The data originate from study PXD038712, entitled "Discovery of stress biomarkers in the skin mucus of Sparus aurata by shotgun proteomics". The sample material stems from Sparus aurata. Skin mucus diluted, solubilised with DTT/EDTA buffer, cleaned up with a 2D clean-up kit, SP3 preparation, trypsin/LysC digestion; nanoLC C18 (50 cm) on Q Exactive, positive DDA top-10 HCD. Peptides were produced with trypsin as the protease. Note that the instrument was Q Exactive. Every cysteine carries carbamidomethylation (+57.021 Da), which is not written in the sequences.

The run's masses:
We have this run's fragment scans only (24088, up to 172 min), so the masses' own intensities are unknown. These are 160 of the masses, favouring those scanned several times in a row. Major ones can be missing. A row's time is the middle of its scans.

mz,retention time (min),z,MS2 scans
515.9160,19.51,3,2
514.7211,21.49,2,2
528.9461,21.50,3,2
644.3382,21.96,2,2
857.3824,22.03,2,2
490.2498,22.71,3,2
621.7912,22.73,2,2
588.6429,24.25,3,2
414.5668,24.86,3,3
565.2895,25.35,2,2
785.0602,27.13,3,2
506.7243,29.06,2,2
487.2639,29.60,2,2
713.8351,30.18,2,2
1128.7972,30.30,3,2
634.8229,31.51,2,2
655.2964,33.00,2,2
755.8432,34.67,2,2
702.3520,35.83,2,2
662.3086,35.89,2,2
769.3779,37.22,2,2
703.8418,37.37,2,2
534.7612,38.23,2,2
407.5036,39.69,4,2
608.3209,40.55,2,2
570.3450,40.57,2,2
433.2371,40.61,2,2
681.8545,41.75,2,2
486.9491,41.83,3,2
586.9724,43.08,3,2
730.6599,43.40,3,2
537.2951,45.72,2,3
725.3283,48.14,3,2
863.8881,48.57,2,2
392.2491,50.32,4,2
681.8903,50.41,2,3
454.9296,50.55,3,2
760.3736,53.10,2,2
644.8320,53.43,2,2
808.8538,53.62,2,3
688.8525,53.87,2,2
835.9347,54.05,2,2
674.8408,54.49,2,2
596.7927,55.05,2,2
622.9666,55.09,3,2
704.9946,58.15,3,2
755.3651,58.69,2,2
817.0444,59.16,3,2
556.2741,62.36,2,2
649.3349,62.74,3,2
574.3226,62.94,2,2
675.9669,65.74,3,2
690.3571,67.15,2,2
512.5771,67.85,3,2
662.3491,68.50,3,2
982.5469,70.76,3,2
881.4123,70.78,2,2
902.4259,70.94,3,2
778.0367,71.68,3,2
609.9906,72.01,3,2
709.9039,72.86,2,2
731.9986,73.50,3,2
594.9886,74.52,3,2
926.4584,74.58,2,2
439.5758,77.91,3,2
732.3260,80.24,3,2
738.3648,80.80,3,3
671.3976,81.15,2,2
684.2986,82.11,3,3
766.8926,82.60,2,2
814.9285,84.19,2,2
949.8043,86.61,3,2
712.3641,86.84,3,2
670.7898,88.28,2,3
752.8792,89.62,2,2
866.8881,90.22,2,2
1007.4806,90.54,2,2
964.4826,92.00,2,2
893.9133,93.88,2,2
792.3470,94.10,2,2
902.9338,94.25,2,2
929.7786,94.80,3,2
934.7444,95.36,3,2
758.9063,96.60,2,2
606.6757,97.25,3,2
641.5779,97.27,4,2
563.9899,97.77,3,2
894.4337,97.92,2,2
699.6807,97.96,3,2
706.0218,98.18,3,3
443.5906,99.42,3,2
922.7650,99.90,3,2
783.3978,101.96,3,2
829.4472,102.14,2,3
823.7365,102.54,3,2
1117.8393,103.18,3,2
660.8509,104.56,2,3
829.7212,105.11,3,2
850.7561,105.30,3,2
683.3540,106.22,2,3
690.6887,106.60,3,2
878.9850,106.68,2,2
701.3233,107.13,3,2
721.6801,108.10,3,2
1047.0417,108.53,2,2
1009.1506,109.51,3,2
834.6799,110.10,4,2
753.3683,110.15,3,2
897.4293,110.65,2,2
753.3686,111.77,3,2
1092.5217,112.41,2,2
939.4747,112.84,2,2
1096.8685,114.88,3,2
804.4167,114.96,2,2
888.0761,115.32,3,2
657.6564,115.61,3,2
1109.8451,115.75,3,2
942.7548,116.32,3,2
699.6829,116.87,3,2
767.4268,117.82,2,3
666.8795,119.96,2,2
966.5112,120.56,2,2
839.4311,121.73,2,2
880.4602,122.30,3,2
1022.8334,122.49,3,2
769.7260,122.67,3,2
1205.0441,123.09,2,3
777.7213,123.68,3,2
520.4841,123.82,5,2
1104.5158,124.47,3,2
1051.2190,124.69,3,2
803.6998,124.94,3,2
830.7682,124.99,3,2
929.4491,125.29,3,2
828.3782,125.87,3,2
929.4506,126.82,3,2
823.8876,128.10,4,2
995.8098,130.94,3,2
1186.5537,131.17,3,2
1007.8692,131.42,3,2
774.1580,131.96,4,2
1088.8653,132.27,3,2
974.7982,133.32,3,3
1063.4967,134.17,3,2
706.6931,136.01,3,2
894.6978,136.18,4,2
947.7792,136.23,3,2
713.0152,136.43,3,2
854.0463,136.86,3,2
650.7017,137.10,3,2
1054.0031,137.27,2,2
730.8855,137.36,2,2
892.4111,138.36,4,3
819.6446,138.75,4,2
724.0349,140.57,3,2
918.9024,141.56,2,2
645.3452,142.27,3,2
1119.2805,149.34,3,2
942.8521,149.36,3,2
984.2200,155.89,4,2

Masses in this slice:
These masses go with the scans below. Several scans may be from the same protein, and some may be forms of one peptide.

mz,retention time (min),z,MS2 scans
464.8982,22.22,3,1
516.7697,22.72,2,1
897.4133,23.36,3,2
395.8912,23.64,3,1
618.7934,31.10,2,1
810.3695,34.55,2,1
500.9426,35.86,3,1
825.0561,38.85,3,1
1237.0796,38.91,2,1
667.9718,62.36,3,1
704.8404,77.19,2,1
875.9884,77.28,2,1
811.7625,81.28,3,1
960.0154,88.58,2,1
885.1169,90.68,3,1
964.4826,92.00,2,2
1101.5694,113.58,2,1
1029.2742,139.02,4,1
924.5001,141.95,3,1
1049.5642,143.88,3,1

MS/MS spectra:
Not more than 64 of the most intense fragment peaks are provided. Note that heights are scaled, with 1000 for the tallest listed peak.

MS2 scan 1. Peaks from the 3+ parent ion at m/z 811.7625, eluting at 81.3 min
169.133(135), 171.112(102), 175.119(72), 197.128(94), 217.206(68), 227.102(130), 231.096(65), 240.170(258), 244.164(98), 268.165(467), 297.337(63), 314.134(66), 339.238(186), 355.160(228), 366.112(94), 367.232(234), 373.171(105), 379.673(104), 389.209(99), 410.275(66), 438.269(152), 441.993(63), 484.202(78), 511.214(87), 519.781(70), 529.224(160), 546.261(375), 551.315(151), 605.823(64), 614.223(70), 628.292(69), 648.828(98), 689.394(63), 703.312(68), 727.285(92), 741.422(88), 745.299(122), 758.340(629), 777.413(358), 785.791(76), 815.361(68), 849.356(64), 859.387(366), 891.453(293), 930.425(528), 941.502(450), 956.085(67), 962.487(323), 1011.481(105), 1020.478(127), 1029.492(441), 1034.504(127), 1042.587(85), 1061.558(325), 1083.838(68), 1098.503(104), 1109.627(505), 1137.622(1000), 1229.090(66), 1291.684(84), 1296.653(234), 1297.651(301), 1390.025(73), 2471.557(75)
Proposed sequence: ETQRLIAEPVPGIVATPDEGNAR
Est. probability: 99%
Close rivals: none in contention
Explained peaks: internal PV-CO 169.133; internal GI 171.112; y1 175.119; internal PV 197.128; internal EP 227.102; b2 231.096; internal PGI 268.165; internal TPD 314.134; internal VPGI 367.232; y7^2 379.673; internal PGIVA 438.269; b9^2 519.781; y5 546.261; y13^2 648.828; b6 741.422; y7 758.340; y8 859.387; y9 930.425; b8 941.502; y10-H2O 1011.481; y10 1029.492; a10 1109.627; b10 1137.622; b12 1291.684; y13 1296.653; y13 iso1 1297.651
Likely interfering peptide: AAETEDQPTDSQVVANPEQYIK [z=3] - b4 373.171; y4 551.315; b7 745.299; y6 777.413; y7 891.453; y8 962.487; y9 1061.558

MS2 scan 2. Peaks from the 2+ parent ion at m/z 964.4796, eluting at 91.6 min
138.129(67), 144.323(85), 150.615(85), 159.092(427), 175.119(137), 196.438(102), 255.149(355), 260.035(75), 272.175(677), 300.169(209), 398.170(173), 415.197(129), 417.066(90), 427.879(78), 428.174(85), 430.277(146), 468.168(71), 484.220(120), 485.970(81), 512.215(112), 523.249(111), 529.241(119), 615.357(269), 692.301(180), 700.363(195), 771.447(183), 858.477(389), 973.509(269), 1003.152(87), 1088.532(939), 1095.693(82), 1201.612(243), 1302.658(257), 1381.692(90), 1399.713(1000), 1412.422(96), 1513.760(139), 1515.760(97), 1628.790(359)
Proposed sequence: WIDNPTIDDSGVGQAAIR
Est. probability: 99%
Close rivals: none in contention
Explained peaks: imm. W 159.092; y1 175.119; a2 272.175; b2 300.169; b3 415.197; internal DNPT 428.174; y4 430.277; b4-NH3 512.215; b4 529.241; y6 615.357; y14^2 700.363; y8 771.447; y9 858.477; y10 973.509; y11 1088.532; y12 1201.612; y13 1302.658; y14-H2O 1381.692; y14 1399.713; y15 1513.760; y16 1628.790

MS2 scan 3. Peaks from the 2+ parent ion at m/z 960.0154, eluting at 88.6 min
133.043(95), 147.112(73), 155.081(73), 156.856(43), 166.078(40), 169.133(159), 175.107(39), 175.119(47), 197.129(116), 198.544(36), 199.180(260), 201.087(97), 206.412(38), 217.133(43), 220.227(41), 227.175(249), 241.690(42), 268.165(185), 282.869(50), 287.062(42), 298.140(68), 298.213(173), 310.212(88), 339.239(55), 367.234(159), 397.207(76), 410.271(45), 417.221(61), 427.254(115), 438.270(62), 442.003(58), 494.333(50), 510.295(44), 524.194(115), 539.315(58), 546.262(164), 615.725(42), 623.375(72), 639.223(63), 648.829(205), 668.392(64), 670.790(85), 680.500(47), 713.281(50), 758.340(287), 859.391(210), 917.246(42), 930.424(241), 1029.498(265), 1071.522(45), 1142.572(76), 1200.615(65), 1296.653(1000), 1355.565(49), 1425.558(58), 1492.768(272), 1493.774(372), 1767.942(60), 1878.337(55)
Compared with scan 1, the neutral mass is about 514.25 Da lighter. Recurring here: that scan's y1, y5, y7, y8, y9, y10, y13 and y13^2. Shifted by that mass: that scan's b6 to 227.175 (b2 here), b8 to 427.254 (b4 here), b10 to 623.375 (b6 here).
Proposed sequence: LIAEPVPGIVATPDEGNAR
Est. probability: 99%
Close rivals: none in contention
Explained peaks: internal PG 155.081; internal PV-CO 169.133; y1 175.119; internal PV 197.129; a2 199.180; internal AE 201.087; b2 227.175; internal PGI 268.165; internal AEP 298.140; b3 298.213; internal VPGI 367.234; internal AEPV 397.207; y4 417.221; b4 427.254; internal PGIVA 438.270; internal PGIVAT 539.315; y5 546.262; b6 623.375; y13^2 648.829; y7 758.340; y8 859.391; y9 930.424; y10 1029.498; y11 1142.572; y13 1296.653; y15 1492.768; y15 iso1 1493.774

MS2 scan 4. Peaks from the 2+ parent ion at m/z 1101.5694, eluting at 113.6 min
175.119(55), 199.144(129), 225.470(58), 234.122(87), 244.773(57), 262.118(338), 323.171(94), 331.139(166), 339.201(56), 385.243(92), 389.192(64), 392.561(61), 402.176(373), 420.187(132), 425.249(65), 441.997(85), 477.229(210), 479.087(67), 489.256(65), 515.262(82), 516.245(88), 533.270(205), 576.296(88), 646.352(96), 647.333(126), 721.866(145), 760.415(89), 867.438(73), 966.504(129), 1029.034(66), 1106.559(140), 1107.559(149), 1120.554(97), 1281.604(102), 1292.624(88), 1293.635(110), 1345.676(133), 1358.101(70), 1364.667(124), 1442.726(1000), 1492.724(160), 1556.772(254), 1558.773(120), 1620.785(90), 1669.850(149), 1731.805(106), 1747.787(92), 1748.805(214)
Proposed sequence: NFSAIINPPQSCILAVGGSEK
Est. probability: 99%
Close rivals: none in contention
Explained peaks: a2 234.122; b2 262.118; internal PPQ 323.171; b3-H2O 331.139; internal SAII 385.243; b4-H2O 402.176; b4 420.187; y5 477.229; b5-H2O 515.262; b5-NH3 516.245; b5 533.270; y6 576.296; b6 646.352; y7 647.333; y14^2 721.866; y8 760.415; y11 1120.554; y13 1345.676; y15 1556.772; y16 1669.850

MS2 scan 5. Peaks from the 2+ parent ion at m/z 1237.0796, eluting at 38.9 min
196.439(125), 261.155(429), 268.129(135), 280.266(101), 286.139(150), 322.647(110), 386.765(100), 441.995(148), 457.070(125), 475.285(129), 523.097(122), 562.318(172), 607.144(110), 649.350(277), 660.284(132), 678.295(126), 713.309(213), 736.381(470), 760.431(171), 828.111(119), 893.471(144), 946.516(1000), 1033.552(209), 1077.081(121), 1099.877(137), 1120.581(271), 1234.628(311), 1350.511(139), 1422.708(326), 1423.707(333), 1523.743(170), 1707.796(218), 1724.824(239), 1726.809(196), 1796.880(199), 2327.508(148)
Proposed sequence: TTTASDTASNTSTNSSPLSSSTINK
Est. probability: 99%
Close rivals: none in contention
Explained peaks: y2 261.155; b3-H2O 286.139; y4 475.285; y5 562.318; y6 649.350; b7-H2O 660.284; b7 678.295; y7 736.381; y9 946.516; y10 1033.552; y11 1120.581; y12 1234.628; y14 1422.708; y14 iso1 1423.707; y15 1523.743; y17-NH3 1707.796; y17 1724.824

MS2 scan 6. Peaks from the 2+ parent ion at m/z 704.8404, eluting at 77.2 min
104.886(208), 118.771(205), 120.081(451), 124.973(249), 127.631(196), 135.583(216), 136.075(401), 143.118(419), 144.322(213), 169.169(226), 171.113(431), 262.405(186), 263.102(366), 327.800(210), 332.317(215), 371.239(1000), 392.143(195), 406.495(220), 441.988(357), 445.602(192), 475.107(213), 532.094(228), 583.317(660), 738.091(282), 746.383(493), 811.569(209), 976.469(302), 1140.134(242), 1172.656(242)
Proposed sequence: AVFDETYPDPVR
Est. probability: 90%
Close rivals: none in contention
Explained peaks: imm. F 120.081; imm. Y 136.075; a2 143.118; b2 171.113; internal FD 263.102; y3 371.239; internal FDE 392.143; y5 583.317; y6 746.383; y8 976.469

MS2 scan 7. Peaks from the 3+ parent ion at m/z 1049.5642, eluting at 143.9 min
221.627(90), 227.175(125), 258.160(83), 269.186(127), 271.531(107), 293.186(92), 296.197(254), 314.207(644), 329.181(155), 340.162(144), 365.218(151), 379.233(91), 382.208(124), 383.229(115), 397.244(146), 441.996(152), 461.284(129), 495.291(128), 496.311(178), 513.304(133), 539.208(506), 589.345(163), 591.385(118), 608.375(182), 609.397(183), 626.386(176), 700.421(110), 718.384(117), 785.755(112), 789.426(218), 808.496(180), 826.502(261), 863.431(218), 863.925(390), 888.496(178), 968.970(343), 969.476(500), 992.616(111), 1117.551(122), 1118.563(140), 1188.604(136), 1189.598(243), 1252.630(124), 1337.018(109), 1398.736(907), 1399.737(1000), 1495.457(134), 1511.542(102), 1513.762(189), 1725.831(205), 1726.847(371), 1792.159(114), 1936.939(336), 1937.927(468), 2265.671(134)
Proposed sequence: TVLLSIQALLSAPNPDDPLANDVAEQWKK
Est. probability: 90%
Close rivals: none in contention
Explained peaks: internal LL 227.175; b3-H2O 296.197; b3 314.207; internal SIQ 329.181; y3 461.284; b5-H2O 496.311; internal PNPDD 539.208; y4 589.345; b6-H2O 609.397; y5 718.384; y6 789.426; b8-H2O 808.496; b8 826.502; y15^2 863.431; y15^2 iso1 863.925; y7 888.496; y17^2 968.970; y17^2 iso1 969.476; y9 1117.551; y9 iso1 1118.563; y10 1188.604; y12 1398.736; y12 iso1 1399.737; y13 1513.762; y15 1725.831; y15 iso1 1726.847; y17 1936.939; y17 iso1 1937.927

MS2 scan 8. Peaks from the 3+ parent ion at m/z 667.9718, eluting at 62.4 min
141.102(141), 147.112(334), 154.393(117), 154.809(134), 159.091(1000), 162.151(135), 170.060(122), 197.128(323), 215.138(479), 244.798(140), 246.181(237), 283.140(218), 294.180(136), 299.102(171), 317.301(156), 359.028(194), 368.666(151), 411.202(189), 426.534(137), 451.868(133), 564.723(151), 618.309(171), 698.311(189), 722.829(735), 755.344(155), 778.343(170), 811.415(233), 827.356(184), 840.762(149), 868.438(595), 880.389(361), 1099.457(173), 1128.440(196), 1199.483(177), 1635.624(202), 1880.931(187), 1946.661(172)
Proposed sequence: ELWEPRADEEEGEDAVK
Est. probability: 90%
Close rivals: none in contention
Explained peaks: y1 147.112; imm. W 159.091; a2 215.138; y2 246.181; b3-H2O 411.202; y6 618.309; internal PRADEE 698.311; y13^2 722.829; y14-H2O^2 778.343; b6 811.415; y15^2 880.389

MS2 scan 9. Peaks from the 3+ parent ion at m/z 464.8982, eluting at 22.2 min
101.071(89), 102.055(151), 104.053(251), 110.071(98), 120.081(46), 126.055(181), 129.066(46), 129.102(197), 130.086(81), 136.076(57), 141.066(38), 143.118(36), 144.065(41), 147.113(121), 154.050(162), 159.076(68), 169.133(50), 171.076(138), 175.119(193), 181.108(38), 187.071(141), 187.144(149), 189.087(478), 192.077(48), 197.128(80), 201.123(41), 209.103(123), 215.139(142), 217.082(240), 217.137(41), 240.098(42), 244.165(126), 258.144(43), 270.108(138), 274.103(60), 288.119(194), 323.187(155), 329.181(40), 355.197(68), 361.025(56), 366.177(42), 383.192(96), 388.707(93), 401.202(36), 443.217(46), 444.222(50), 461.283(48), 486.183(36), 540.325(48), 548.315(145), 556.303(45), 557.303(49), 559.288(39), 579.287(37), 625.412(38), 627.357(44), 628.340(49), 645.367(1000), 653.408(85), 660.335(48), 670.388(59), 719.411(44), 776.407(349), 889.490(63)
Proposed sequence: SEGETIMPSTGKR
Est. probability: 99%
Close rivals: none in contention
Explained peaks: imm. E 102.055; imm. M 104.053; internal TG-H2O 141.066; internal TG 159.076; y1 175.119; internal EG 187.071; internal TI-CO 187.144; a2 189.087; internal TI-H2O 197.128; internal TI 215.139; b2 217.082; internal GET-H2O 270.108; b3 274.103; internal GET 288.119; y6^2 323.187; y7^2 388.707; internal GETI 401.202; y4 461.283; b5-H2O 486.183; y5 548.315; y6-H2O 627.357; y6-NH3 628.340; y6 645.367; y7 776.407; y8 889.490

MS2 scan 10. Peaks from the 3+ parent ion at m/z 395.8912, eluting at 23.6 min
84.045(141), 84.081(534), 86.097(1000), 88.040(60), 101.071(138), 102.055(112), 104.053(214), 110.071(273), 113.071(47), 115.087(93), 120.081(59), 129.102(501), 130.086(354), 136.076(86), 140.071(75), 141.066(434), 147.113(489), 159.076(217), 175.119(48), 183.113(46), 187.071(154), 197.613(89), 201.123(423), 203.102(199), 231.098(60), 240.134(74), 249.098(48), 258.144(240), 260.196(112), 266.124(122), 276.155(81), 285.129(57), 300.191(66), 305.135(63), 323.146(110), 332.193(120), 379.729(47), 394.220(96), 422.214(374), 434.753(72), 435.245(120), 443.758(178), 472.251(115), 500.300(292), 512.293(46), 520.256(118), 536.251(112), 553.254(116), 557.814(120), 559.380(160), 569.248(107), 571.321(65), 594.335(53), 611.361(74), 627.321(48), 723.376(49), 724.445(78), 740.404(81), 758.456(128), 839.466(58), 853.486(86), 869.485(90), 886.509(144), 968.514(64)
Proposed sequence: ADIQNRVLEK
Est. probability: 99%
Close rivals: none in contention
Explained peaks: imm. E-H2O 84.045; imm. K-NH3 84.081; imm. L/I 86.097; imm. D 88.040; imm. Q 101.071; imm. E 102.055; y1-H2O 129.102; y1-NH3 130.086; y1 147.113; a2 159.076; b2 187.071; y2-H2O 258.144; y2 276.155; y6^2 379.729; y7-H2O^2 434.753; y7-NH3^2 435.245; y7^2 443.758; y8^2 500.300; internal IQNR 512.293; y9^2 557.814; y6 758.456; y7-NH3 869.485; y7 886.509

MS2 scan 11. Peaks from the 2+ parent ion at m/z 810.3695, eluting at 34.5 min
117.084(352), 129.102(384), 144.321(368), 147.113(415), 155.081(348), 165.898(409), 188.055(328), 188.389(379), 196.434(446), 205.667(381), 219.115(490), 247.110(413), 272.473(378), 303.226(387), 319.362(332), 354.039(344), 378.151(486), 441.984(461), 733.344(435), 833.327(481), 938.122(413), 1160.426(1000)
Proposed sequence: unassigned

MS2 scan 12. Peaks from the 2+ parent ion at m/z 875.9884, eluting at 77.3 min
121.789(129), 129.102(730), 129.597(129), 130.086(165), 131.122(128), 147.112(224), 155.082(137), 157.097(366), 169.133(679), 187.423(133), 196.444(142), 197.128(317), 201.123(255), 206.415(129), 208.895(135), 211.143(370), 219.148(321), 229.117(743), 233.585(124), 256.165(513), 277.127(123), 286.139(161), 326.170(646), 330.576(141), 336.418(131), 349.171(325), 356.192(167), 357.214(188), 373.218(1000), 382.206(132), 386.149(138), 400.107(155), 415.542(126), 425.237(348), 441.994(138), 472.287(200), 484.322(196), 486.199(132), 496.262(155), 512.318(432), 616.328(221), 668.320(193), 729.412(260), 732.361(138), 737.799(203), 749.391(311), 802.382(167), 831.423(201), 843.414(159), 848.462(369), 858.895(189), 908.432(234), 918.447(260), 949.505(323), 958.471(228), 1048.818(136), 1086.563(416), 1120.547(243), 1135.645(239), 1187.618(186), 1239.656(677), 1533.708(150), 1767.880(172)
Proposed sequence: KGVNLPGAAVDLPAVSDK
Est. probability: 90%
Close rivals: none in contention
Explained peaks: y1-H2O 129.102; y1-NH3 130.086; y1 147.112; y3 349.171; b4-NH3 382.206; a5 484.322; b5 512.318; y6 616.328; y7 729.412; b12 1135.645; y13 1239.656
Likely interfering peptide: GVVEPVEVVDNGDQTHTVNYVPTR [z=3] - b2 157.097; b3 256.165; y3 373.218; y4 472.287; y6 749.391; y7 848.462; y8 949.505; y9 1086.563; y10 1187.618

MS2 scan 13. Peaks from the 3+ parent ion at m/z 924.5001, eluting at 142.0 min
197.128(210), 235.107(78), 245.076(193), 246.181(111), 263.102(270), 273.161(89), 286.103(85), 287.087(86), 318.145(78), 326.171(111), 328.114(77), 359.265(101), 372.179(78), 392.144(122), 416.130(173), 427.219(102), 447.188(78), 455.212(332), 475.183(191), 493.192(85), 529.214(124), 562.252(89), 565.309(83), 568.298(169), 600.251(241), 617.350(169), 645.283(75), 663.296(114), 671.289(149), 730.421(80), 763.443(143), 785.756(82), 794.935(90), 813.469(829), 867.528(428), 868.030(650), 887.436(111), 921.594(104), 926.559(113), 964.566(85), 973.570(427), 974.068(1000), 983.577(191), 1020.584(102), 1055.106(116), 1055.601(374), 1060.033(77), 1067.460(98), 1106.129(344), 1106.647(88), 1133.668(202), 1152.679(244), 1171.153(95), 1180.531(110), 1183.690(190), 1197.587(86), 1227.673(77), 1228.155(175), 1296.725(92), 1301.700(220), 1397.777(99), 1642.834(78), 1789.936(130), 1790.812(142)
Proposed sequence: AVFDETYPDPVRVVSIGIPVEELVK
Est. probability: 99%
Close rivals: none in contention
Explained peaks: y2 246.181; internal PVE 326.171; y3 359.265; internal EEL 372.179; internal FDE 392.144; internal PVEE 455.212; internal FDET 493.192; b5 562.252; internal PDPVR 565.309; internal PVEEL 568.298; y5 617.350; b6-H2O 645.283; b6 663.296; y7 813.469; y16^2 867.528; y16^2 iso1 868.030; y8 926.559; y18-H2O^2 964.566; y18^2 973.570; y9 983.577; y19^2 1055.106; y11 1183.690; y22^2 1227.673

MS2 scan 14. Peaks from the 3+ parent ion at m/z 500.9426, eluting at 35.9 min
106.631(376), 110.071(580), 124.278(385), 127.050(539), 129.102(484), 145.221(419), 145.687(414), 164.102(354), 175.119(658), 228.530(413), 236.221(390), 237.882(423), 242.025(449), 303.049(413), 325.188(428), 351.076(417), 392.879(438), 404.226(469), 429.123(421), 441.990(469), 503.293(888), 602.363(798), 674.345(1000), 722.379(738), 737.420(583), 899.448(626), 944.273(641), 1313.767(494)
Proposed sequence: STRDLTPQVVSAAR
Est. probability: 90%
Close rivals: none in contention
Explained peaks: y1 175.119; internal PQV 325.188; y4 404.226; y5 503.293; y6 602.363; b6 674.345; b8 899.448

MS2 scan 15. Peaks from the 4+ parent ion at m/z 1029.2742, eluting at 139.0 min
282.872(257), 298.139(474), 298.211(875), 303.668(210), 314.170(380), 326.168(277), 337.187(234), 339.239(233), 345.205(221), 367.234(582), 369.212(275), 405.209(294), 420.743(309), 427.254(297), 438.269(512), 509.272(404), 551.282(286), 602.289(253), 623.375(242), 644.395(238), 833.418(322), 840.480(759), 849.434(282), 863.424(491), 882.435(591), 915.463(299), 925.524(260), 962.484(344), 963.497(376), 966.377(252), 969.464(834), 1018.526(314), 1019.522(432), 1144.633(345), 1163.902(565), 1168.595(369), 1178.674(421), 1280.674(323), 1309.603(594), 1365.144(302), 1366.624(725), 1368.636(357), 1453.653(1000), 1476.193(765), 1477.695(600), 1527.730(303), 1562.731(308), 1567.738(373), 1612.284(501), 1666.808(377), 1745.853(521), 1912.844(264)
Proposed sequence: LIAEPVPGIVATPDEGNARYFHVVISGPQDSPFEGGTFK via the M+2 peak
Est. probability: 55%
Close rivals: LIAEPVPGIVATPDEGN[Deamidated]ARYFHVVISGPQDSPFEGGTFK via the M+1 peak, probability 35%
Explained peaks for the first candidate: internal AEP 298.139; b3 298.211; internal IAE 314.170; internal EPV 326.168; internal VPGI 367.234; internal VATP 369.212; b4 427.254; internal PGIVA 438.269; y5 509.272; b6 623.375; y8 882.435; y9 969.464; y33^3 1163.902; y12 1309.603; y13 1366.624; y14 1453.653; y27^2 1476.193

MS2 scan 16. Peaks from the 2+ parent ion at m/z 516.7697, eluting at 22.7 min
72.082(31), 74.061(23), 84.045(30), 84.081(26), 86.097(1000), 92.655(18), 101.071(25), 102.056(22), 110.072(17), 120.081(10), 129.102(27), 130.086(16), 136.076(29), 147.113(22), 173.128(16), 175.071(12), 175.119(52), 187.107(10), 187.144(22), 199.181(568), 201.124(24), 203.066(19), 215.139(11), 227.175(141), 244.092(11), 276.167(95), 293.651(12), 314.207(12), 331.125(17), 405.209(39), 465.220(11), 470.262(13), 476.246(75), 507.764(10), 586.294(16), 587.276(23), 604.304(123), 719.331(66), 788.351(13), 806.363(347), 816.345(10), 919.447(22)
Proposed sequence: unidentified

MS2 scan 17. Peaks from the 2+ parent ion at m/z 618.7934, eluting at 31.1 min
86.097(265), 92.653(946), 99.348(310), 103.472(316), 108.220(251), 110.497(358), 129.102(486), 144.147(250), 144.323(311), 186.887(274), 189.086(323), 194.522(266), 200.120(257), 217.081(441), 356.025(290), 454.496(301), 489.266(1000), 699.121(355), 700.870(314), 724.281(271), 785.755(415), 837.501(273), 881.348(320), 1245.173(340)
Proposed sequence: SEGETIMPSTGK
Est. probability: 60%
Close rivals: none in contention
Explained peaks: imm. L/I 86.097; y1-H2O 129.102; a2 189.086; b2 217.081; y5 489.266

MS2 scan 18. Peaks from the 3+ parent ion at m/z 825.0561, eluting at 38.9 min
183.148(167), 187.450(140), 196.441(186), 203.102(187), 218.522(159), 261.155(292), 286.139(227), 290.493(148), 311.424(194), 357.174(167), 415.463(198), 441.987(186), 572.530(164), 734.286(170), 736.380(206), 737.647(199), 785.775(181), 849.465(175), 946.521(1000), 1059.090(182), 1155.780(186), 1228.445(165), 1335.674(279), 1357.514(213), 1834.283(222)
Same neutral mass as scan 5, in a different charge state and at about the same time. The peaks in common include that scan's y2, y7 and y9.
Proposed sequence: TTTASDTASNTSTNSSPLSSSTINK
Est. probability: 90%
Close rivals: none in contention
Explained peaks: b2 203.102; y2 261.155; b3-H2O 286.139; b4-H2O 357.174; y7 736.380; y8 849.465; y9 946.521; y13 1335.674

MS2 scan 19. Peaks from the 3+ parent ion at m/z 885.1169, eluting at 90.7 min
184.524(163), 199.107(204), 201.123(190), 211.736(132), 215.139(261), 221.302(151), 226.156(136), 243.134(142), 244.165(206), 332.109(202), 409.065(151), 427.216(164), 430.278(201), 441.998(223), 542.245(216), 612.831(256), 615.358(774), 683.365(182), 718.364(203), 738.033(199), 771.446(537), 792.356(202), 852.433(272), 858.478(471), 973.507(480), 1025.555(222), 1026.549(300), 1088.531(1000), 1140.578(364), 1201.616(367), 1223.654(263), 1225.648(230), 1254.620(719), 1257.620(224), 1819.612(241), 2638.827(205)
Relative to scan 2, the neutral mass is about 725.38 Da heavier. Shared peaks include scan 2's y4, y6, y8, y9, y10, y11 and y12. Moved by the same mass: that scan's b2 to 1025.555 (b8 here), b3 to 1140.578 (b9 here), b4 to 1254.620 (b10 here).
Proposed sequence: IEQAQRWIDNPTIDDSGVGQAAIR
Est. probability: 90%
Close rivals: none in contention
Explained peaks: internal PT 199.107; a2 215.139; b2 243.134; internal PTID 427.216; y4 430.278; internal PTIDD 542.245; y6 615.358; y8 771.446; y9 858.478; y10 973.507; b8 1025.555; y11 1088.531; b9 1140.578; y12 1201.616; b10 1254.620

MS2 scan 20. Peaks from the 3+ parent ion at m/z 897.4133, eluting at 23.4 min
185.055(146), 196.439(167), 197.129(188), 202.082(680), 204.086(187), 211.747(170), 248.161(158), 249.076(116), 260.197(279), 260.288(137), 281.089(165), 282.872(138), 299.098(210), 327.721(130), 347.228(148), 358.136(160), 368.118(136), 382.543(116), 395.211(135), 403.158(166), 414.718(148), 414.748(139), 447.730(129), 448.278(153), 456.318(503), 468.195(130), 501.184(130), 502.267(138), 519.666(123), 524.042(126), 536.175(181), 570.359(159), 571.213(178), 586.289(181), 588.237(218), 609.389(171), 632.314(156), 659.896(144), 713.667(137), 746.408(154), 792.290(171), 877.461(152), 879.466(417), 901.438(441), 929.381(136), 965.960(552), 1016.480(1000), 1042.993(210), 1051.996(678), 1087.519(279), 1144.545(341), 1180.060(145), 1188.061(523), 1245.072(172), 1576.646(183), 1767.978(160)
Proposed sequence: NSNSNAATESSESRAQENNENPVIK
Est. probability: 90%
Close rivals: none in contention
Explained peaks: b2-NH3 185.055; internal PV 197.129; b2 202.082; y2 260.197; b3-NH3 299.098; internal ENN 358.136; b4 403.158; y4 456.318; y5 570.359; b6-NH3 571.213; b6 588.237; y16^2 901.438; y17^2 965.960; y18^2 1016.480; y19-H2O^2 1042.993; y19^2 1051.996; y20^2 1087.519; y21^2 1144.545; y22^2 1188.061; y23^2 1245.072

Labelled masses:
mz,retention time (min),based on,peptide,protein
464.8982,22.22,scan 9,SEGETIMPSTGKR,ARCN1
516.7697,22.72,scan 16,unknown,-
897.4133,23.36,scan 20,NSNSNAATESSESRAQENNENPVIK,PDS5A
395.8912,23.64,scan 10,ADIQNRVLEK,AARS
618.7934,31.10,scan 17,SEGETIMPSTGK (uncertain),"ARCN1, if the peptide is right"
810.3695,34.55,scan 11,unknown,-
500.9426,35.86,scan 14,STRDLTPQVVSAAR,VCL
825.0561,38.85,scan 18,TTTASDTASNTSTNSSPLSSSTINK,PDS5A
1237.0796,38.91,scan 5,TTTASDTASNTSTNSSPLSSSTINK,PDS5A
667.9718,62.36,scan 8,ELWEPRADEEEGEDAVK,LIM domain and actin-binding protein 1-like (A0A671YEX2)
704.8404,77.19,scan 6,AVFDETYPDPVR,AARS
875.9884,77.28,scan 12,KGVNLPGAAVDLPAVSDK,PKM
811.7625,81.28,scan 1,ETQRLIAEPVPGIVATPDEGNAR,ube2nb
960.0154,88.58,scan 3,LIAEPVPGIVATPDEGNAR,ube2nb
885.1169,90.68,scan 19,IEQAQRWIDNPTIDDSGVGQAAIR,VCL
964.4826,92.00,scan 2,WIDNPTIDDSGVGQAAIR,VCL
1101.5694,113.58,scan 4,NFSAIINPPQSCILAVGGSEK,DLAT
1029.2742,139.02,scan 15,LIAEPVPGIVATPDEGNARYFHVVISGPQDSPFEGGTFK via the M+2 peak (uncertain),ube2nb
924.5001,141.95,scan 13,AVFDETYPDPVRVVSIGIPVEELVK,AARS
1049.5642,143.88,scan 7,TVLLSIQALLSAPNPDDPLANDVAEQWKK,ube2nb

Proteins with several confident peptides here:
- Scans 1, 3, 7 and 15: 4 peptides of Ubiquitin conjugating enzyme E2 N (ube2nb, A0A671UJB4). These scans cover residues 11-53 and 103-131 of its 163 residues.
- Scans 2, 14 and 19: 3 peptides of Vinculin (VCL, A0A671YIS2). These scans cover residues 497-520 and 667-680 of its 1066 residues.
- Scans 5, 18 and 20: 2 peptides of PDS5 cohesin associated factor A (PDS5A, A0A671TFZ7). These scans cover residues 1151-1200 of its 1367 residues.
- Scans 6, 10 and 13: 3 peptides of Alanine--tRNA ligase (AARS, A0A671VHR4). These scans cover residues 692-716 and 843-852 of its 974 residues.